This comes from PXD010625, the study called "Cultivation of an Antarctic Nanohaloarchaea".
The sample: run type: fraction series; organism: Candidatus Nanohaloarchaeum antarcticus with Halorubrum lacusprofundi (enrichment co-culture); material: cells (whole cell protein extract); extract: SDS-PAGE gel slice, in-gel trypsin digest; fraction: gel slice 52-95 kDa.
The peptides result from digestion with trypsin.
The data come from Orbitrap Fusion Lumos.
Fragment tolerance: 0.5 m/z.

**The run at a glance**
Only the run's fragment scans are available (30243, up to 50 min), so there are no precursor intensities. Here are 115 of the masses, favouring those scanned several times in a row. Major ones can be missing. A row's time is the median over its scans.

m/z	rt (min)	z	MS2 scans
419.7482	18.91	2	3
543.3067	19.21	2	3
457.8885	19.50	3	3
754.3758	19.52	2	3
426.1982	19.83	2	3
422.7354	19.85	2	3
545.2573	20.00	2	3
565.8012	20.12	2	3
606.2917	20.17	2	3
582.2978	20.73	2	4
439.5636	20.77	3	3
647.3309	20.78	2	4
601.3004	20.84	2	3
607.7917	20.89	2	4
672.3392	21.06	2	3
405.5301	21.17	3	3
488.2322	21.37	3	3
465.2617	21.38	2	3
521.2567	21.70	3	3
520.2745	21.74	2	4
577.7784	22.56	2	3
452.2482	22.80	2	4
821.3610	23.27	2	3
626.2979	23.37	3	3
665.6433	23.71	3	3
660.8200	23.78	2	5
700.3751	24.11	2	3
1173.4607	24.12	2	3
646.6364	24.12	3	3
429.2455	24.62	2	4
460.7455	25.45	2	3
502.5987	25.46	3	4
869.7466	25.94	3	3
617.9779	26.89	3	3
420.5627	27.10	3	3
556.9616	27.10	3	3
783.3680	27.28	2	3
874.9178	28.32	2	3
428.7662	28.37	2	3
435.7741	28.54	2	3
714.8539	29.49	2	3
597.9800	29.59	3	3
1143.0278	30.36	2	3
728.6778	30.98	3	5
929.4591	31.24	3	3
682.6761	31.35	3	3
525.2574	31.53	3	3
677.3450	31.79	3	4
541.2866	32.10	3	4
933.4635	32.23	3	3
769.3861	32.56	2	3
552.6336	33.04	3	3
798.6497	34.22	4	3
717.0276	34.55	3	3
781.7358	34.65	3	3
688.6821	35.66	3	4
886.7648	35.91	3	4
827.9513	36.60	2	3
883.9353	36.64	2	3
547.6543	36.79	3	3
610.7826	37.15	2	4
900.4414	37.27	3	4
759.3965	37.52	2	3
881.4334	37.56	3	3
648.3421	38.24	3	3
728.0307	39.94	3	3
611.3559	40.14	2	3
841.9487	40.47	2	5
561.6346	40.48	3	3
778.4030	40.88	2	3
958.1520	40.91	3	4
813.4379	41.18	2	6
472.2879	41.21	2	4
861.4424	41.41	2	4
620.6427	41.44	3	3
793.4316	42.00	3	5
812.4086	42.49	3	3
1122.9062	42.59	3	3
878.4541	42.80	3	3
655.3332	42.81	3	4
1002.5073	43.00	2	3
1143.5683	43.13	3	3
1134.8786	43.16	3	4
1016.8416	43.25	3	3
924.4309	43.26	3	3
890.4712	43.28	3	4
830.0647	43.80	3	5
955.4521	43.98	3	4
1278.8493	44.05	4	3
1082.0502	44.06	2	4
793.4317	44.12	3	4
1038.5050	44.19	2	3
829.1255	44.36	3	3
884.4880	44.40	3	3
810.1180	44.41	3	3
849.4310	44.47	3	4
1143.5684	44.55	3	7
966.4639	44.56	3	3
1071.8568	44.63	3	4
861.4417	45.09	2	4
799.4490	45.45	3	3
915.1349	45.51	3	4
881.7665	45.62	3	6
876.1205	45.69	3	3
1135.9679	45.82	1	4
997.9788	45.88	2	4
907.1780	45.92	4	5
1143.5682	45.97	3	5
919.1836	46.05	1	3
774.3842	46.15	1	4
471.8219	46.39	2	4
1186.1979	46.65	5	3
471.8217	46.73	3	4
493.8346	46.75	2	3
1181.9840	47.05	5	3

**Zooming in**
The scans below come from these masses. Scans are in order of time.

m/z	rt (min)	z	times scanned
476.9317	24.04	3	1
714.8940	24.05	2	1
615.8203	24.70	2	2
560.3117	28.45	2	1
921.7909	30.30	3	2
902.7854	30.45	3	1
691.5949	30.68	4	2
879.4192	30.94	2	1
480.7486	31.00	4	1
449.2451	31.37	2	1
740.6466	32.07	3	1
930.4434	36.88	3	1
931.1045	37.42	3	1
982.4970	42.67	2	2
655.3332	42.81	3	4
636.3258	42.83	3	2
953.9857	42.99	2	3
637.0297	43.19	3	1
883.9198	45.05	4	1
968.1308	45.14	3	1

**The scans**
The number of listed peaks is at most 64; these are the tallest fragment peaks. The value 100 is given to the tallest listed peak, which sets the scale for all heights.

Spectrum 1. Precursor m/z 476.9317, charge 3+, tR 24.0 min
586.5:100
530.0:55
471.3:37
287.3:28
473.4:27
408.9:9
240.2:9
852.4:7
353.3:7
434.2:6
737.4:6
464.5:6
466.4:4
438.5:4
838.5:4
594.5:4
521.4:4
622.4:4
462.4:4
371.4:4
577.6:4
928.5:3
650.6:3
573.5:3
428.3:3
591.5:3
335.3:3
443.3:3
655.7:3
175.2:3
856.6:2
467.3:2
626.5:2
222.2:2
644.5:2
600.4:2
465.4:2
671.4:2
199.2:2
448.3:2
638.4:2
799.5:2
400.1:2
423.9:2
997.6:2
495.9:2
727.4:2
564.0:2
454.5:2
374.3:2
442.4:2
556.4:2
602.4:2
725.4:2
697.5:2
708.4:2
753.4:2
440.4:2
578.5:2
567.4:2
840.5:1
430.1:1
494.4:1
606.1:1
Annotated peaks: 175.2 = y1 | 573.5 = y4 | 287.3 = y4²⁺ | 408.9 = y6²⁺ | 473.4 = y7²⁺ | 530.0 = y8²⁺ | 586.5 = y9²⁺ | 650.6 = y10²⁺ | 856.6 = b7 | 443.3 = y3-NH3 | 240.2 = b2-H2O | 353.3 = b3-H2O | 466.4 = b4-H2O | 838.5 = b7-H2O | 471.3 = parent-H2O³⁺
Leading candidate: EKLIEQDIRER
Estimated confidence: 99%

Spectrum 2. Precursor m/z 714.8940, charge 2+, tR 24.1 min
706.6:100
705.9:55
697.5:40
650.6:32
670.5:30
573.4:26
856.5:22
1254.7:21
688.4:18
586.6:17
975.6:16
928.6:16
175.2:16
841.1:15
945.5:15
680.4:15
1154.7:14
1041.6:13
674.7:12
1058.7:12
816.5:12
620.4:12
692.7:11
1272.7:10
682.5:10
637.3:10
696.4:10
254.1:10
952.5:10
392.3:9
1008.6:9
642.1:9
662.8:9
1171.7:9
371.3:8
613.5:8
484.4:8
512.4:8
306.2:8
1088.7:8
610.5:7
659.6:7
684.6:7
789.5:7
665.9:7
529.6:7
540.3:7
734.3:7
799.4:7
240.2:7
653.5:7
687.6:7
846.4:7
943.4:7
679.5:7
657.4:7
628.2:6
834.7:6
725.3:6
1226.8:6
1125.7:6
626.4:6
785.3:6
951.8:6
The same neutral mass as scan 1, in a different charge state and at about the same time. Shared peaks include that scan's b7, y1, y4, y9²⁺ and y10²⁺.
Annotated peaks: 175.2 = y1 | 573.4 = y4 | 688.4 = y5 | 816.5 = y6 | 945.5 = y7 | 1058.7 = y8 | 1171.7 = y9 | 586.6 = y9²⁺ | 650.6 = y10²⁺ | 371.3 = b3 | 484.4 = b4 | 613.5 = b5 | 856.5 = b7 | 1125.7 = b9 | 1254.7 = b10 | 670.5 = y5-H2O | 799.4 = y6-NH3 | 928.6 = y7-NH3 | 1041.6 = y8-NH3 | 1154.7 = y9-NH3 | 240.2 = b2-H2O | 952.5 = b8-NH3 | 1226.8 = a10 | 705.9 = parent-H2O²⁺
Leading candidate: EKLIEQDIRER
Estimated confidence: 99%

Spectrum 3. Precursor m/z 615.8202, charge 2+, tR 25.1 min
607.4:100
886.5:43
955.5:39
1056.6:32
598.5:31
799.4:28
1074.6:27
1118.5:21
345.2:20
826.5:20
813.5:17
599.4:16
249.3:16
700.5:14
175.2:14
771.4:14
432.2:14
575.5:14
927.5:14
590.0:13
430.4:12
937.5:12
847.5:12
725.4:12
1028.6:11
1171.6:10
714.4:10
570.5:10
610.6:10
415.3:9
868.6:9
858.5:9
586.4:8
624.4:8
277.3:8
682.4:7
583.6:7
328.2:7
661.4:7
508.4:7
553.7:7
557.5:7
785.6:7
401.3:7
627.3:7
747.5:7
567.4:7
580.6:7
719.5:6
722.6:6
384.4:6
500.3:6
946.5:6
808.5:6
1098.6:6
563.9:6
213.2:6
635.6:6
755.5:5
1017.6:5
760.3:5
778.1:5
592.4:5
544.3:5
Annotated peaks: 175.2 = y1 | 661.4 = y6 | 847.5 = y7 | 946.5 = y8 | 1017.6 = y9 | 1074.6 = y10 | 384.4 = b4 | 570.5 = b5 | 627.3 = b6 | 714.4 = b7 | 813.5 = b8 | 927.5 = b9 | 1056.6 = b10 | 401.3 = y3-NH3 | 586.4 = y5-H2O | 415.3 = y7-H2O²⁺ | 785.6 = a8 | 1028.6 = a10
Leading candidate: RGAVWGSVNER
Estimated confidence: 99%

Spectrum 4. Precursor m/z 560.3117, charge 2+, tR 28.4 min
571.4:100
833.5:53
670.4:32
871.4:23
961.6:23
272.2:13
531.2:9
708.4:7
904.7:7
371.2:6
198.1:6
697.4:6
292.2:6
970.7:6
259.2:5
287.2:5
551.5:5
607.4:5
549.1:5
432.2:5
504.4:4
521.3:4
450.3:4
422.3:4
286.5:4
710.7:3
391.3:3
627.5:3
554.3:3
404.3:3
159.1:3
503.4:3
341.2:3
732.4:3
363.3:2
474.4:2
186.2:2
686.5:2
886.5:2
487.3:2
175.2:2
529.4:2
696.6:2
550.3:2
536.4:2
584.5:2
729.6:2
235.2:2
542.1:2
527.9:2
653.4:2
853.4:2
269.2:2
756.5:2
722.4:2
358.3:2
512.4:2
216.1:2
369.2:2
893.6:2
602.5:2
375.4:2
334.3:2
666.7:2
Annotated peaks: 175.2 = y1 | 474.4 = y4 | 571.4 = y5 | 670.4 = y6 | 833.5 = y7 | 904.7 = y8 | 961.6 = y9 | 159.1 = b2 | 287.2 = b4 | 450.3 = b5 | 554.3 = y5-NH3 | 886.5 = y8-H2O | 198.1 = b3-H2O | 432.2 = b5-H2O | 531.2 = b6-H2O | 259.2 = a4 | 521.3 = a6
Leading candidate: GTGAYVPVTVR
Estimated confidence: 99%

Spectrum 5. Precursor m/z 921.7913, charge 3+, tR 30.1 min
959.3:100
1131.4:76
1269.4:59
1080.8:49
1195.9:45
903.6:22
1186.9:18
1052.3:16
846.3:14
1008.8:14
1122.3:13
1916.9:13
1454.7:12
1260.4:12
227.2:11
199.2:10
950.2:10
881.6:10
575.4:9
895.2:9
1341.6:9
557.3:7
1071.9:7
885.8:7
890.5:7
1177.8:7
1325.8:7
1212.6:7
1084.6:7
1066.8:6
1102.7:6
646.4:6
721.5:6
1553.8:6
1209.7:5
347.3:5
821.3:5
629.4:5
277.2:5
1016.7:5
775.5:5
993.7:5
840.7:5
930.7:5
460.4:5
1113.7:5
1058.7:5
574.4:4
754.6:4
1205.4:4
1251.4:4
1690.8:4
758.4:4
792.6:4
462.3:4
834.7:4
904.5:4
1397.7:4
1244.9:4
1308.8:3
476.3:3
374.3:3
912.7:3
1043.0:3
Annotated peaks: 476.3 = y4 | 890.5 = y7 | 1084.6 = y8 | 1212.6 = y9 | 1341.6 = y10 | 1454.7 = y11 | 1553.8 = y12 | 1690.8 = y13 | 846.3 = y13²⁺ | 1916.9 = y15 | 959.3 = y15²⁺ | 1008.8 = y16²⁺ | 1052.3 = y17²⁺ | 1080.8 = y18²⁺ | 1131.4 = y19²⁺ | 1195.9 = y20²⁺ | 1269.4 = y21²⁺ | 1325.8 = y22²⁺ | 227.2 = b2 | 374.3 = b3 | 1244.9 = b21²⁺ | 950.2 = y15-H2O²⁺ | 1043.0 = y17-H2O²⁺ | 1122.3 = y19-H2O²⁺ | 1186.9 = y20-H2O²⁺ | 1260.4 = y21-H2O²⁺ | 646.4 = b12-H2O²⁺ | 199.2 = a2
Leading candidate: LLFETGSVPEHVIEQH[+57.0215]REEAEEK
Estimated confidence: 60%

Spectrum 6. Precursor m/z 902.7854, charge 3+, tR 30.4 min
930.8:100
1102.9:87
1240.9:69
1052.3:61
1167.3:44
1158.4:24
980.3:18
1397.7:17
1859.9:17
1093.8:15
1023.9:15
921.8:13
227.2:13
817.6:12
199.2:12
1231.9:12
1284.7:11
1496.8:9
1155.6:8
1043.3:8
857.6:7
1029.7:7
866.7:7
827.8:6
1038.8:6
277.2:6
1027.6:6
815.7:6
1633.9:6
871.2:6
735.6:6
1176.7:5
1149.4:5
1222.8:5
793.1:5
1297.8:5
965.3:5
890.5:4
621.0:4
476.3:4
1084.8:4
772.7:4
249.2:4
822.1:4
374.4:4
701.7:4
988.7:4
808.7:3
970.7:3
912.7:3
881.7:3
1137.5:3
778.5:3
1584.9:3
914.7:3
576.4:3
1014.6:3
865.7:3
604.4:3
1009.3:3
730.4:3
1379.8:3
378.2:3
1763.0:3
Annotated peaks: 476.3 = y4 | 890.5 = y7 | 1027.6 = y8 | 1155.6 = y9 | 1284.7 = y10 | 1397.7 = y11 | 1496.8 = y12 | 1633.9 = y13 | 817.6 = y13²⁺ | 1763.0 = y14 | 1859.9 = y15 | 930.8 = y15²⁺ | 980.3 = y16²⁺ | 1023.9 = y17²⁺ | 1052.3 = y18²⁺ | 1102.9 = y19²⁺ | 1167.3 = y20²⁺ | 1240.9 = y21²⁺ | 227.2 = b2 | 374.4 = b3 | 604.4 = b5 | 1137.5 = y9-H2O | 1379.8 = y11-H2O | 921.8 = y15-H2O²⁺ | 1014.6 = y17-H2O²⁺ | 1093.8 = y19-H2O²⁺ | 1158.4 = y20-H2O²⁺ | 1231.9 = y21-H2O²⁺ | 730.4 = b7-H2O | 199.2 = a2 | 576.4 = a5
Leading candidate: LLFETGSVPEHVIEQHREEAEEK
Estimated confidence: 99%

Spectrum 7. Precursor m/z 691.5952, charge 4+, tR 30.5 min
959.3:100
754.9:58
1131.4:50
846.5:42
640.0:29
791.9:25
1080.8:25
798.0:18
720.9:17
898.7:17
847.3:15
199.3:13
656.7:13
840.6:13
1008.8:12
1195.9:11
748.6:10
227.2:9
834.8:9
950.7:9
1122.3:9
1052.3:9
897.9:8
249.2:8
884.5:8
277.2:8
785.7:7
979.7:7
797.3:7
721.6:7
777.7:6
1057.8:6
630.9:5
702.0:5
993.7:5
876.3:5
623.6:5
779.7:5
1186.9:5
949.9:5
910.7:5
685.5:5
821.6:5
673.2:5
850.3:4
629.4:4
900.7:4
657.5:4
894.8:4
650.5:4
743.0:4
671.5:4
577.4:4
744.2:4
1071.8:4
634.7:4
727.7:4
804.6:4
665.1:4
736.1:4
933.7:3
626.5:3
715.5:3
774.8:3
Annotated peaks: 777.7 = y12²⁺ | 910.7 = y14²⁺ | 959.3 = y15²⁺ | 640.0 = y15³⁺ | 1008.8 = y16²⁺ | 1052.3 = y17²⁺ | 1080.8 = y18²⁺ | 1131.4 = y19²⁺ | 754.9 = y19³⁺ | 1195.9 = y20²⁺ | 884.5 = y22³⁺ | 227.2 = b2 | 840.6 = b15²⁺ | 1122.3 = y19-H2O²⁺ | 199.3 = a2 | 748.6 = b7 or y19-H2O³⁺
Leading candidate: LLFETGSVPEHVIEQH[+57.0215]REEAEEK
Estimated confidence: 25%
Other candidates: LLFETGSVPEHVIEQHRE[+57.0215]EAEEK - 10%; LLFETGSVPEHVIEQHREE[+57.0215]AEEK - 10%; LLFETGSVPEHVIE[+57.0215]QHREEAEEK - 10%
The peaks do not settle the modification site.

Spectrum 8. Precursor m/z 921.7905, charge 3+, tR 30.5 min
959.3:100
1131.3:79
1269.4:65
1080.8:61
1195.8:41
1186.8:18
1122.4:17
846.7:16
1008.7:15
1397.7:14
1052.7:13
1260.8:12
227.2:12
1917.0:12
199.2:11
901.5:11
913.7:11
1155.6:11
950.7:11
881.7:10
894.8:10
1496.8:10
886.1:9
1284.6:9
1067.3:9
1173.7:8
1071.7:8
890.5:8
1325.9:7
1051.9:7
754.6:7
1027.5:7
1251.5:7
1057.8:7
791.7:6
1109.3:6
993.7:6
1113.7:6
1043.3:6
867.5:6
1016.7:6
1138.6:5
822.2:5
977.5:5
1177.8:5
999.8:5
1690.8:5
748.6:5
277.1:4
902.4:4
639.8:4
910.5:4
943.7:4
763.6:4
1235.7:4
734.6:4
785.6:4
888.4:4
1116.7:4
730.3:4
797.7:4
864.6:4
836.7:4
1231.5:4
Annotated peaks: nothing assigned
Leading candidate: unidentified

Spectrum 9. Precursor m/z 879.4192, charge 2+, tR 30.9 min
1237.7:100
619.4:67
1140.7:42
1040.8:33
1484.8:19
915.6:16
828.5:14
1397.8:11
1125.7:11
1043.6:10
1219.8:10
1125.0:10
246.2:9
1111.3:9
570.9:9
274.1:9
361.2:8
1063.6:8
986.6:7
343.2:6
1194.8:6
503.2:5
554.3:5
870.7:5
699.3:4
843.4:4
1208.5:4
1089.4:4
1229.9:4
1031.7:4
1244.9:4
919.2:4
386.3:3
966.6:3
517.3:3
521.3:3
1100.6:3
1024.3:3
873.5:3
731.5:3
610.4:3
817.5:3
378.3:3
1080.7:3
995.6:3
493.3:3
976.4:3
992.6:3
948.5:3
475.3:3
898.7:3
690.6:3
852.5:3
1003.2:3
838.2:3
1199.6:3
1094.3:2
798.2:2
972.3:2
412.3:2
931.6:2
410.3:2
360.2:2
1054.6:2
Annotated peaks: 517.3 = y4 | 731.5 = y6 | 828.5 = y7 | 915.6 = y8 | 986.6 = y9 | 1043.6 = y10 | 1140.7 = y11 | 570.9 = y11²⁺ | 1237.7 = y12 | 619.4 = y12²⁺ | 1397.8 = y13 | 1484.8 = y14 | 274.1 = b2 | 361.2 = b3 | 521.3 = b4 | 843.4 = b8 | 386.3 = y3-H2O | 1219.8 = y12-H2O | 343.2 = b3-H2O | 503.2 = b4-H2O | 246.2 = a2 | 493.3 = a4
Leading candidate: C[+57.0215]LSC[+57.0215]PPGASPLTLNDR
Estimated confidence: 99%

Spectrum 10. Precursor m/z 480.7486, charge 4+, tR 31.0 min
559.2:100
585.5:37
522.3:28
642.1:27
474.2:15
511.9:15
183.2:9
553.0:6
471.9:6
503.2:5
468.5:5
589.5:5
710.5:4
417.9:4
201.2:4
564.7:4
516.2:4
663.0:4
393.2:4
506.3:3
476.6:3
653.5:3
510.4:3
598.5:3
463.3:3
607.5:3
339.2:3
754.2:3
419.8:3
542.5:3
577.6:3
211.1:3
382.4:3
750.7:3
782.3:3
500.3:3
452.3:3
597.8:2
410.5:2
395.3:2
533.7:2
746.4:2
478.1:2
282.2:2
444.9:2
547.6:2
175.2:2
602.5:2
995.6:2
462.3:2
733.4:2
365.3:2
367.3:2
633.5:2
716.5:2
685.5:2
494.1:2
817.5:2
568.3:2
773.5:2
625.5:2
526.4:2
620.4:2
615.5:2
Annotated peaks: 175.2 = y1 | 559.2 = y4 | 511.9 = y9²⁺ | 585.5 = y10²⁺ | 642.1 = y11²⁺ | 710.5 = y12²⁺ | 474.2 = y12³⁺ | 522.3 = y14³⁺ | 211.1 = b2-H2O | 339.2 = b3-H2O | 201.2 = a2
Leading candidate: EVQGSHLFSTAGFIRDR
Estimated confidence: 99%

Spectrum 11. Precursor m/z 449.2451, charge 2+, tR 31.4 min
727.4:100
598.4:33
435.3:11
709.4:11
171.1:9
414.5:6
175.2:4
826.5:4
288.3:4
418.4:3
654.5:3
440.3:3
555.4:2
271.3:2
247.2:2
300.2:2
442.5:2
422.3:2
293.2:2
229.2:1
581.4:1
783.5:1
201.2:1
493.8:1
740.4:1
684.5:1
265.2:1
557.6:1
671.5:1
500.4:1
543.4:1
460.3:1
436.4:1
Annotated peaks: 175.2 = y1 | 288.3 = y2 | 435.3 = y3 | 598.4 = y4 | 727.4 = y5 | 826.5 = y6 | 171.1 = b2 | 271.3 = y2-NH3 | 418.4 = y3-NH3 | 709.4 = y5-H2O | 440.3 = parent-H2O²⁺ | 436.4 = y3 M+1
Leading candidate: AVEYFLR
Estimated confidence: 85%
Other candidates: AVEYFIR - 15%
Mass alone cannot separate the I and L versions.

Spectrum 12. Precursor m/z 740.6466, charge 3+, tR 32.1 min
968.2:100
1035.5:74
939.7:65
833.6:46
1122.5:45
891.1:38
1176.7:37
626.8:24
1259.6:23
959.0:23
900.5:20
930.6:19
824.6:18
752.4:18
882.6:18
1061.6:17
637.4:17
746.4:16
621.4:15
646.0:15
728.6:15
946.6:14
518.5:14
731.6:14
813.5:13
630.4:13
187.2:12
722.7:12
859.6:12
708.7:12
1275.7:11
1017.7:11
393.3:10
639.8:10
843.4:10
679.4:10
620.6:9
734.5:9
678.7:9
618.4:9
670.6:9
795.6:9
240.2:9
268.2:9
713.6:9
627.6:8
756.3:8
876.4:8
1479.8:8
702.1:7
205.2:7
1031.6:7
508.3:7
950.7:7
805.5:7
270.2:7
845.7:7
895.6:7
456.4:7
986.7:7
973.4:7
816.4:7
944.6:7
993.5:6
Annotated peaks: 393.3 = y3 | 508.3 = y4 | 637.4 = y5 | 752.4 = y6 | 1035.5 = y8 | 518.5 = y8²⁺ | 1122.5 = y9 | 1259.6 = y10 | 630.4 = y10²⁺ | 1479.8 = y12 | 833.6 = y14²⁺ | 891.1 = y15²⁺ | 939.7 = y16²⁺ | 626.8 = y16³⁺ | 968.2 = y17²⁺ | 646.0 = y17³⁺ | 1017.7 = y18²⁺ | 678.7 = y18³⁺ | 187.2 = b2 | 824.6 = y14-H2O²⁺ | 930.6 = y16-H2O²⁺ | 959.0 = y17-H2O²⁺ | 268.2 = b3-H2O
Leading candidate: EGVGPDGEGYHSPWDEDFAR
Estimated confidence: 99%

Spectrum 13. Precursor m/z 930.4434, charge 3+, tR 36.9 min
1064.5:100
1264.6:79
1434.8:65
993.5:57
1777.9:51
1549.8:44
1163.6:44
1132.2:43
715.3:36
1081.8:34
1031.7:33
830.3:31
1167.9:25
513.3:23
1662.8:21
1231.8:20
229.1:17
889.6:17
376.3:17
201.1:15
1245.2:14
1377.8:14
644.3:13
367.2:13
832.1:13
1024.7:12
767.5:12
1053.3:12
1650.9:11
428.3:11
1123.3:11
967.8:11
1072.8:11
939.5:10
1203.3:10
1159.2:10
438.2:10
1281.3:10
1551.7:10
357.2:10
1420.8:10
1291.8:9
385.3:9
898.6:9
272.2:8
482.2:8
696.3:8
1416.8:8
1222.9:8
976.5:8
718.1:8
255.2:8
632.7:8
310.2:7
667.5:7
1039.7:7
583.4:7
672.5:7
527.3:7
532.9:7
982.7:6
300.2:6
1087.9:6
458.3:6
Annotated peaks: 376.3 = y4 | 513.3 = y5 | 644.3 = y6 | 715.3 = y7 | 830.3 = y8 | 993.5 = y9 | 1064.5 = y10 | 532.9 = y10²⁺ | 1163.6 = y11 | 1264.6 = y12 | 632.7 = y12²⁺ | 1377.8 = y13 | 1434.8 = y14 | 718.1 = y14²⁺ | 1549.8 = y15 | 1662.8 = y16 | 832.1 = y16²⁺ | 1777.9 = y17 | 889.6 = y17²⁺ | 967.8 = y19²⁺ | 1024.7 = y20²⁺ | 1053.3 = y21²⁺ | 1081.8 = y22²⁺ | 1132.2 = y23²⁺ | 1167.9 = y24²⁺ | 1203.3 = y25²⁺ | 1231.8 = y26²⁺ | 1281.3 = y27²⁺ | 385.3 = b4 | 527.3 = b6 | 976.5 = y9-NH3 | 1072.8 = y22-H2O²⁺ | 1123.3 = y23-H2O²⁺ | 310.2 = b3-H2O | 367.2 = b4-H2O | 438.2 = b5-H2O | 667.5 = b8-H2O | 201.1 = a2 | 300.2 = a3 | 357.2 = a4 | 428.3 = a5
Leading candidate: EVVGAATGGNGVDLDGLTVAYDAMHGSGR
Estimated confidence: 99%

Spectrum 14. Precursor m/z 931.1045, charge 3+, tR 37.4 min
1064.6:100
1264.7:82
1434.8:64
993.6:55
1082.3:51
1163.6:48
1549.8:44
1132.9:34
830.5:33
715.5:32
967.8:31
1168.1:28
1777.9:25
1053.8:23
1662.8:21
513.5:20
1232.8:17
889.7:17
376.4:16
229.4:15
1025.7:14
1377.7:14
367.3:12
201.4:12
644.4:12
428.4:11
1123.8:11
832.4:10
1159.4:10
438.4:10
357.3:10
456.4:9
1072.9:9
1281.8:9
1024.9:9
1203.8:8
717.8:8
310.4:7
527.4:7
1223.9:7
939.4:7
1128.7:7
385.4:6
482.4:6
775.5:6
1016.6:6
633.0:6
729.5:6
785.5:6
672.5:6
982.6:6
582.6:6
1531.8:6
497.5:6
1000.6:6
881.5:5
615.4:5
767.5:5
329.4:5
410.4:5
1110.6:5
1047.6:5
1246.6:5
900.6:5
Annotated peaks: 376.4 = y4 | 513.5 = y5 | 644.4 = y6 | 715.5 = y7 | 830.5 = y8 | 993.6 = y9 | 497.5 = y9²⁺ | 1064.6 = y10 | 1163.6 = y11 | 582.6 = y11²⁺ | 1264.7 = y12 | 633.0 = y12²⁺ | 1377.7 = y13 | 1434.8 = y14 | 717.8 = y14²⁺ | 1549.8 = y15 | 775.5 = y15²⁺ | 1662.8 = y16 | 1777.9 = y17 | 889.7 = y17²⁺ | 939.4 = y18²⁺ | 967.8 = y19²⁺ | 1024.9 = y20²⁺ | 1053.8 = y21²⁺ | 1082.3 = y22²⁺ | 1132.9 = y23²⁺ | 1168.1 = y24²⁺ | 1203.8 = y25²⁺ | 1281.8 = y27²⁺ | 229.4 = b2 | 385.4 = b4 | 456.4 = b5 | 527.4 = b6 | 1128.7 = b13 | 1047.6 = y10-NH3 | 1246.6 = y12-H2O | 1531.8 = y15-H2O | 1123.8 = y23-H2O²⁺ | 1159.4 = y24-H2O²⁺ | 310.4 = b3-H2O | 367.3 = b4-H2O | 438.4 = b5-H2O | 1110.6 = b13-H2O | 357.3 = a4 | 428.4 = a5
Leading candidate: EVVGAATGGN[+0.9840]GVDLDGLTVAYDAMHGSGR via the M+1 peak
Estimated confidence: 90%

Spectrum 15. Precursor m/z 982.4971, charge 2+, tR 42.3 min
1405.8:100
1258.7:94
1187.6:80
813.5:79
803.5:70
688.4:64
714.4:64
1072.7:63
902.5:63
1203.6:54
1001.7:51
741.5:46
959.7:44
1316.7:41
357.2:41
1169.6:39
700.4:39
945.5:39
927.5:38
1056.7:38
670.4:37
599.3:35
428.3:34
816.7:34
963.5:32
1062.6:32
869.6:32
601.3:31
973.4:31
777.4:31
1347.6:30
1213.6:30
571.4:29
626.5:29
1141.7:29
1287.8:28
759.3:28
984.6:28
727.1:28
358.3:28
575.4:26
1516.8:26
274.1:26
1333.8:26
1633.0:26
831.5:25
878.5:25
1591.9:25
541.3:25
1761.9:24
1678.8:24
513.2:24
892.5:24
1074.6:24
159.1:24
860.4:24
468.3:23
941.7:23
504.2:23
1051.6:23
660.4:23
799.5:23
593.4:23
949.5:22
Annotated peaks: 688.4 = y6 | 803.5 = y7 | 902.5 = y8 | 1001.7 = y9 | 1072.7 = y10 | 1187.6 = y11 | 1258.7 = y12 | 1405.8 = y13 | 1591.9 = y14 | 1678.8 = y15 | 777.4 = b7 | 892.5 = b8 | 963.5 = b9 | 1062.6 = b10 | 1633.0 = b15 | 1761.9 = b16 | 670.4 = y6-H2O | 984.6 = y9-NH3 | 541.3 = b5-H2O | 945.5 = b9-H2O | 759.3 = b7-H2O or b14²⁺ | 973.4 = parent-H2O²⁺
Leading candidate: LATSE[+57.0215]FADAVVDKIDELA
Estimated confidence: 85%

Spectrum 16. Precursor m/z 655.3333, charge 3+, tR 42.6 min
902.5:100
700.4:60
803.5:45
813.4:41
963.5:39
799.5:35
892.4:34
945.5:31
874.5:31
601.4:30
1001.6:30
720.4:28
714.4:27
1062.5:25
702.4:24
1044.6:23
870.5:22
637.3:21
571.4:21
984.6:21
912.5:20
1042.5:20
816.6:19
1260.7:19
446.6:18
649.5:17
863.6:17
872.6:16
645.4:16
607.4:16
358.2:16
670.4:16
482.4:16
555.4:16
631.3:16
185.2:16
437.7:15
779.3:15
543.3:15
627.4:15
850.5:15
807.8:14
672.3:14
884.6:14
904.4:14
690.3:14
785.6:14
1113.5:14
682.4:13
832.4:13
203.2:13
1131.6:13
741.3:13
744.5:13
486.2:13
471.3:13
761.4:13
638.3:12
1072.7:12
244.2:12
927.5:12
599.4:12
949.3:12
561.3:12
The same neutral mass as scan 15, at another charge and at about the same time. A modification may sit on another residue here, which would move the fragments between the two sites. Recurring here: that scan's b8, b9, b10, y7, y8, y9 and y10.
Annotated peaks: 203.2 = y2 | 803.5 = y7 | 902.5 = y8 | 1001.6 = y9 | 1072.7 = y10 | 185.2 = b2 | 720.4 = b7 | 892.4 = b8 | 963.5 = b9 | 482.4 = b9²⁺ | 1062.5 = b10 | 670.4 = y6-H2O | 631.3 = b6-H2O | 874.5 = b8-H2O | 945.5 = b9-H2O | 1044.6 = b10-H2O | 872.6 = b16-H2O²⁺
Leading candidate: LATSEFAD[+57.0215]AVVDKIDELA
Estimated confidence: 85%

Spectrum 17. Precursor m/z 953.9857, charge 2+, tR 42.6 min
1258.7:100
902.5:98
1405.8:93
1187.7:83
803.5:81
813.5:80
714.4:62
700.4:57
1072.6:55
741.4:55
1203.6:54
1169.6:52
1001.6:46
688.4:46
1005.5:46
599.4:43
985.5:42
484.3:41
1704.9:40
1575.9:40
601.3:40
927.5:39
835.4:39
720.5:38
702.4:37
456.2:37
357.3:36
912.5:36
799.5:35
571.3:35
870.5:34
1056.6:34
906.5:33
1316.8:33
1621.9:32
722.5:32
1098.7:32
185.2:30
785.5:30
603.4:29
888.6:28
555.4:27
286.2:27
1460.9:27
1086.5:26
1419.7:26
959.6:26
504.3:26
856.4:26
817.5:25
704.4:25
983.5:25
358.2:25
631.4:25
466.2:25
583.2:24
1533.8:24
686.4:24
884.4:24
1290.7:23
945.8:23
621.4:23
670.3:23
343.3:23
Relative to scan 16, the neutral mass is about 57.02 Da lighter. The peaks in common include scan 16's b2, b7, y7, y8, y9 and y10. Moved by the same mass: that scan's b8 to 835.4, b9 to 906.5, b10 to 1005.5.
Annotated peaks: 688.4 = y6 | 803.5 = y7 | 902.5 = y8 | 1001.6 = y9 | 1072.6 = y10 | 1187.7 = y11 | 1258.7 = y12 | 1405.8 = y13 | 1621.9 = y15 | 185.2 = b2 | 286.2 = b3 | 720.5 = b7 | 835.4 = b8 | 906.5 = b9 | 1005.5 = b10 | 1460.9 = b14 | 1575.9 = b15 | 1704.9 = b16 | 670.3 = y6-H2O | 785.5 = y7-H2O | 983.5 = y9-H2O | 484.3 = b5-H2O | 631.4 = b6-H2O | 702.4 = b7-H2O | 817.5 = b8-H2O | 1086.5 = b11-H2O | 621.4 = a6 | 888.6 = b9-H2O or y17-H2O²⁺ | 945.8 = parent-NH3²⁺
Leading candidate: LATSEFADAVVDKIDELA
Estimated confidence: 99%

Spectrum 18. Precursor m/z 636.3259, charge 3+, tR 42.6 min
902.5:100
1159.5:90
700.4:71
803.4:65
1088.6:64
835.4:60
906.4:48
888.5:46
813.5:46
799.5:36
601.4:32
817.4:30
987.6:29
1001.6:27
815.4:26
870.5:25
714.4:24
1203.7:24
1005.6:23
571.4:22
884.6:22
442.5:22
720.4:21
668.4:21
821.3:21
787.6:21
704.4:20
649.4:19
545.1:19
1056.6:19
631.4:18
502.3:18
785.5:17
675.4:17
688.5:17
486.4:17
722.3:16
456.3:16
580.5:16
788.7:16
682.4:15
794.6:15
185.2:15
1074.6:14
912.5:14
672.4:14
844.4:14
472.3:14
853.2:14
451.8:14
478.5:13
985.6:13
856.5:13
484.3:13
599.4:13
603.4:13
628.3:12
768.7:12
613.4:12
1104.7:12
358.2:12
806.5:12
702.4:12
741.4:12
Same neutral mass as scan 17, in a different charge state and at about the same time. The peaks in common include that scan's b7, b8, b9, b10, y6, y7, y8 and y9.
Annotated peaks: 688.5 = y6 | 803.4 = y7 | 902.5 = y8 | 451.8 = y8²⁺ | 1001.6 = y9 | 502.3 = b5 | 649.4 = b6 | 720.4 = b7 | 835.4 = b8 | 906.4 = b9 | 1005.6 = b10 | 1104.7 = b11 | 785.5 = y7-H2O | 484.3 = b5-H2O | 702.4 = b7-H2O | 817.4 = b8-H2O | 987.6 = b10-H2O | 601.4 = b12-H2O²⁺ | 185.2 = b2 or y2-H2O | 853.2 = b16²⁺ or y16-H2O²⁺ | 888.5 = b9-H2O or y17-H2O²⁺
Leading candidate: LATSEFADAVVDKIDELA
Estimated confidence: 99%

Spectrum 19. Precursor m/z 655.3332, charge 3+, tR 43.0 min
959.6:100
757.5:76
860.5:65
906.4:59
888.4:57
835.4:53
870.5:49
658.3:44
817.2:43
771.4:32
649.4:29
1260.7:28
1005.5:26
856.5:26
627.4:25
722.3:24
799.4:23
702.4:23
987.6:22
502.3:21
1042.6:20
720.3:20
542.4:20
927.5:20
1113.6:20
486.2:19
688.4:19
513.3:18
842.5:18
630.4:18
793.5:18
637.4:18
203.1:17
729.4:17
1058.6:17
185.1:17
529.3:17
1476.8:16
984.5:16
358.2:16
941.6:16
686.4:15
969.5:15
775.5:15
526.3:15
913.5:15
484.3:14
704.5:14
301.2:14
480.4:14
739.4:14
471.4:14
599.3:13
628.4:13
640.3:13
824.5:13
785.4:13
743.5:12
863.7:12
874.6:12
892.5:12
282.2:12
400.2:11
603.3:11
Annotated peaks: 203.1 = y2 | 688.4 = y6 | 860.5 = y7 | 959.6 = y8 | 480.4 = y8²⁺ | 1058.6 = y9 | 658.3 = y12²⁺ | 185.1 = b2 | 502.3 = b5 | 649.4 = b6 | 720.3 = b7 | 835.4 = b8 | 906.4 = b9 | 1005.5 = b10 | 817.2 = b15²⁺ | 542.4 = y5-H2O | 842.5 = y7-H2O | 484.3 = b5-H2O | 702.4 = b7-H2O | 888.4 = b9-H2O
Leading candidate: LATSEFADAVVD[+57.0215]KIDELA
Estimated confidence: 45%
Other candidates: LATSEFADAVVDKID[+57.0215]ELA - 30%; LATSEFADAVVDKIDE[+57.0215]LA - 10%
The peaks do not settle the modification site.

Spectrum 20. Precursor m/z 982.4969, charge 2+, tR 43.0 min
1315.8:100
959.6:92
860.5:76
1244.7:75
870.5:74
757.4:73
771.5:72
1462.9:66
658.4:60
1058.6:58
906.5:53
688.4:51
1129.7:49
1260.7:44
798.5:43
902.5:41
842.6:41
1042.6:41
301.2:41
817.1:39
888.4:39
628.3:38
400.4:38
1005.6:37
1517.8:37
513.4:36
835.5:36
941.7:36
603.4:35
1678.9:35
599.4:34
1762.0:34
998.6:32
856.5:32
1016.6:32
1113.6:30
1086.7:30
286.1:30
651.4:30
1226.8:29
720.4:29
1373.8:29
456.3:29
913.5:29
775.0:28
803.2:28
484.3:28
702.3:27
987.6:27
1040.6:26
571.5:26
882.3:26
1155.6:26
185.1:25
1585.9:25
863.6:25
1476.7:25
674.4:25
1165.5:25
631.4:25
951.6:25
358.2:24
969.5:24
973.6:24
The same precursor as scan 15. A modification may sit on another residue here, which would move the fragments between the two sites. Shared peaks include scan 15's b16, y6 and y15.
Annotated peaks: 688.4 = y6 | 860.5 = y7 | 959.6 = y8 | 1058.6 = y9 | 1129.7 = y10 | 1244.7 = y11 | 1315.8 = y12 | 658.4 = y12²⁺ | 1462.9 = y13 | 1678.9 = y15 | 185.1 = b2 | 286.1 = b3 | 720.4 = b7 | 835.5 = b8 | 906.5 = b9 | 1005.6 = b10 | 1517.8 = b14 | 817.1 = b15²⁺ | 1762.0 = b16 | 1040.6 = y9-H2O | 484.3 = b5-H2O | 631.4 = b6-H2O | 702.3 = b7-H2O | 987.6 = b10-H2O | 973.6 = parent-H2O²⁺
Leading candidate: LATSEFADAVVD[+57.0215]KIDELA
Estimated confidence: 55%
Other candidates: LATSEFADAVVDKID[+57.0215]ELA - 15%
The peaks do not settle the modification site.

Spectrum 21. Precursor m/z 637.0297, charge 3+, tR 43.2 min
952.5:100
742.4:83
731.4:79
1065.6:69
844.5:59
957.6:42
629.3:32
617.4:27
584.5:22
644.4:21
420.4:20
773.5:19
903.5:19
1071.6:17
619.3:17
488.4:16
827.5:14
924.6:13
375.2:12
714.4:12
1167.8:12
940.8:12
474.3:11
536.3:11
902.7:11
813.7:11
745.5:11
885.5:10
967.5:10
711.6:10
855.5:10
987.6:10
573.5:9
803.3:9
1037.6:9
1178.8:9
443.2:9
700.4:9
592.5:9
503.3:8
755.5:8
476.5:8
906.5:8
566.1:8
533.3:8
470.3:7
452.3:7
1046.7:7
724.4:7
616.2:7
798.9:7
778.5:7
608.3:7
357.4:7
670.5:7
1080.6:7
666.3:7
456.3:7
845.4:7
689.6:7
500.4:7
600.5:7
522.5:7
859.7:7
Annotated peaks: 375.2 = y3 | 488.4 = y4 | 617.4 = y5 | 731.4 = y6 | 844.5 = y7 | 957.6 = y8 | 1167.8 = y10 | 584.5 = y10²⁺ | 629.3 = b5 | 742.4 = b6 | 420.4 = b7²⁺ | 952.5 = b8 | 1065.6 = b9 | 533.3 = b9²⁺ | 1178.8 = b10 | 711.6 = b12²⁺ | 600.5 = y5-NH3 | 827.5 = y7-NH3 | 689.6 = y12-H2O²⁺ | 724.4 = b6-H2O | 714.4 = y6-NH3 or a6 | 845.4 = y7 M+1
Leading candidate: ERVEDIPLLINELISR
Estimated confidence: 99%

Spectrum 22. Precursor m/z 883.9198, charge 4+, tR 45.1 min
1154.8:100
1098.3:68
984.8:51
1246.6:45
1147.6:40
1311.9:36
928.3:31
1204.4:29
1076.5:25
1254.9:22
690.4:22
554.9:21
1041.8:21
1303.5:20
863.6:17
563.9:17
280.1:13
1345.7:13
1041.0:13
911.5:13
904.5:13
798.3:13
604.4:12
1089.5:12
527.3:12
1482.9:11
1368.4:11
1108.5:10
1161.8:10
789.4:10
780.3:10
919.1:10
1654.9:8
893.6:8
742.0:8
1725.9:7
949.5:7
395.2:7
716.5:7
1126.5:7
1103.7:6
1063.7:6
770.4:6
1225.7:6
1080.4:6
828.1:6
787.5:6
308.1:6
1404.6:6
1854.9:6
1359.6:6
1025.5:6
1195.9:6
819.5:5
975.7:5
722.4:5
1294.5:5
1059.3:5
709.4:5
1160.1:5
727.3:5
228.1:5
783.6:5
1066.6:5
Annotated peaks: 527.3 = y5 | 690.4 = y6 | 789.4 = y7 | 904.5 = y8 | 1076.5 = y10 | 1147.6 = y11 | 1246.6 = y12 | 1345.7 = y13 | 1482.9 = y14 | 742.0 = y14²⁺ | 1654.9 = y16 | 828.1 = y16²⁺ | 1725.9 = y17 | 863.6 = y17²⁺ | 1854.9 = y18 | 928.3 = y18²⁺ | 984.8 = y19²⁺ | 1041.0 = y20²⁺ | 1098.3 = y21²⁺ | 1154.8 = y22²⁺ | 1204.4 = y23²⁺ | 1254.9 = y24²⁺ | 1311.9 = y25²⁺ | 1368.4 = y26²⁺ | 308.1 = b2 | 727.3 = b7 | 798.3 = b8 | 911.5 = b9 | 1025.5 = b10 | 1126.5 = b11 | 563.9 = b11²⁺ | 1225.7 = b12 | 919.1 = y18-H2O²⁺ | 975.7 = y19-H2O²⁺ | 709.4 = b7-H2O | 780.3 = b8-H2O | 893.6 = b9-H2O | 1108.5 = b11-H2O | 280.1 = a2 | 1089.5 = y21-NH3²⁺ or y21-H2O²⁺
Leading candidate: C[+57.0215]FSSGMGAINTVLNLLEAGDHVVAGDDVYGGTHR
Estimated confidence: 99%

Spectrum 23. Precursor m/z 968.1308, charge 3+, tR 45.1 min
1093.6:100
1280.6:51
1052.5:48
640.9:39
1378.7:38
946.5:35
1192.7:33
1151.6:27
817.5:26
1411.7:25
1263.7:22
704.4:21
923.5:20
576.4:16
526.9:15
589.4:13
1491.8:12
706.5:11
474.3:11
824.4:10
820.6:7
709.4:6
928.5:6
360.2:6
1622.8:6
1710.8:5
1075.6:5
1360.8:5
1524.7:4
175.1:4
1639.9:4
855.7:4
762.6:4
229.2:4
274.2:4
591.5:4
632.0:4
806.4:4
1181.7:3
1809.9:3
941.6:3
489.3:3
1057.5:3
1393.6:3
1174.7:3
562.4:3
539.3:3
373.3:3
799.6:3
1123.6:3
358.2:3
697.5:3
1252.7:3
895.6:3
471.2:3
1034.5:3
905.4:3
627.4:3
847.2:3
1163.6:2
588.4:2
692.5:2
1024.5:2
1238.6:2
Annotated peaks: 175.1 = y1 | 373.3 = y3 | 474.3 = y4 | 589.4 = y5 | 704.4 = y6 | 817.5 = y7 | 946.5 = y8 | 1093.6 = y9 | 1192.7 = y10 | 1263.7 = y11 | 1378.7 = y12 | 1491.8 = y13 | 1622.8 = y14 | 539.3 = b6 | 709.4 = b8 | 824.4 = b9 | 923.5 = b10 | 1052.5 = b11 | 526.9 = b11²⁺ | 1151.6 = b12 | 576.4 = b12²⁺ | 1280.6 = b13 | 640.9 = b13²⁺ | 1411.7 = b14 | 706.5 = b14²⁺ | 1524.7 = b15 | 1639.9 = b16 | 820.6 = b16²⁺ | 1710.8 = b17 | 1809.9 = b18 | 799.6 = y7-H2O | 928.5 = y8-H2O | 1075.6 = y9-H2O | 1174.7 = y10-H2O | 1360.8 = y12-H2O | 806.4 = b9-H2O | 632.0 = b13-H2O²⁺ | 1393.6 = b14-H2O | 697.5 = b14-H2O²⁺ | 895.6 = a10 | 1024.5 = a11 | 1123.6 = a12
Leading candidate: SGEAGHVADVEVEMIDAVFELDDTVVR
Estimated confidence: 99%

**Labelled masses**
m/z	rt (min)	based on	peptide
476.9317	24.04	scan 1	EKLIEQDIRER
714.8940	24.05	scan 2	EKLIEQDIRER
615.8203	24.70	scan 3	RGAVWGSVNER
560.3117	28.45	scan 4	GTGAYVPVTVR
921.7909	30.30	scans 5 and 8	LLFETGSVPEHVIEQH[+57.0215]REEAEEK (uncertain)
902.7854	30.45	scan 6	LLFETGSVPEHVIEQHREEAEEK
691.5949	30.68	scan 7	LLFETGSVPEHVIEQH[+57.0215]REEAEEK (only a guess)
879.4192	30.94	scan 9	C[+57.0215]LSC[+57.0215]PPGASPLTLNDR
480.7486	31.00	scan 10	EVQGSHLFSTAGFIRDR
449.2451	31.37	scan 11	AVEYFLR
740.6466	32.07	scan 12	EGVGPDGEGYHSPWDEDFAR
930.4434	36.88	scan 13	EVVGAATGGNGVDLDGLTVAYDAMHGSGR
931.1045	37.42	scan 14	EVVGAATGGN[+0.9840]GVDLDGLTVAYDAMHGSGR via the M+1 peak
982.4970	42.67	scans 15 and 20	LATSE[+57.0215]FADAVVDKIDELA
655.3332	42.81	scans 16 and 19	LATSEFAD[+57.0215]AVVDKIDELA
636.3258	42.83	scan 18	LATSEFADAVVDKIDELA
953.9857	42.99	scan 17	LATSEFADAVVDKIDELA
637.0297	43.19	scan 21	ERVEDIPLLINELISR
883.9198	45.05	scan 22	C[+57.0215]FSSGMGAINTVLNLLEAGDHVVAGDDVYGGTHR
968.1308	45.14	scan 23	SGEAGHVADVEVEMIDAVFELDDTVVR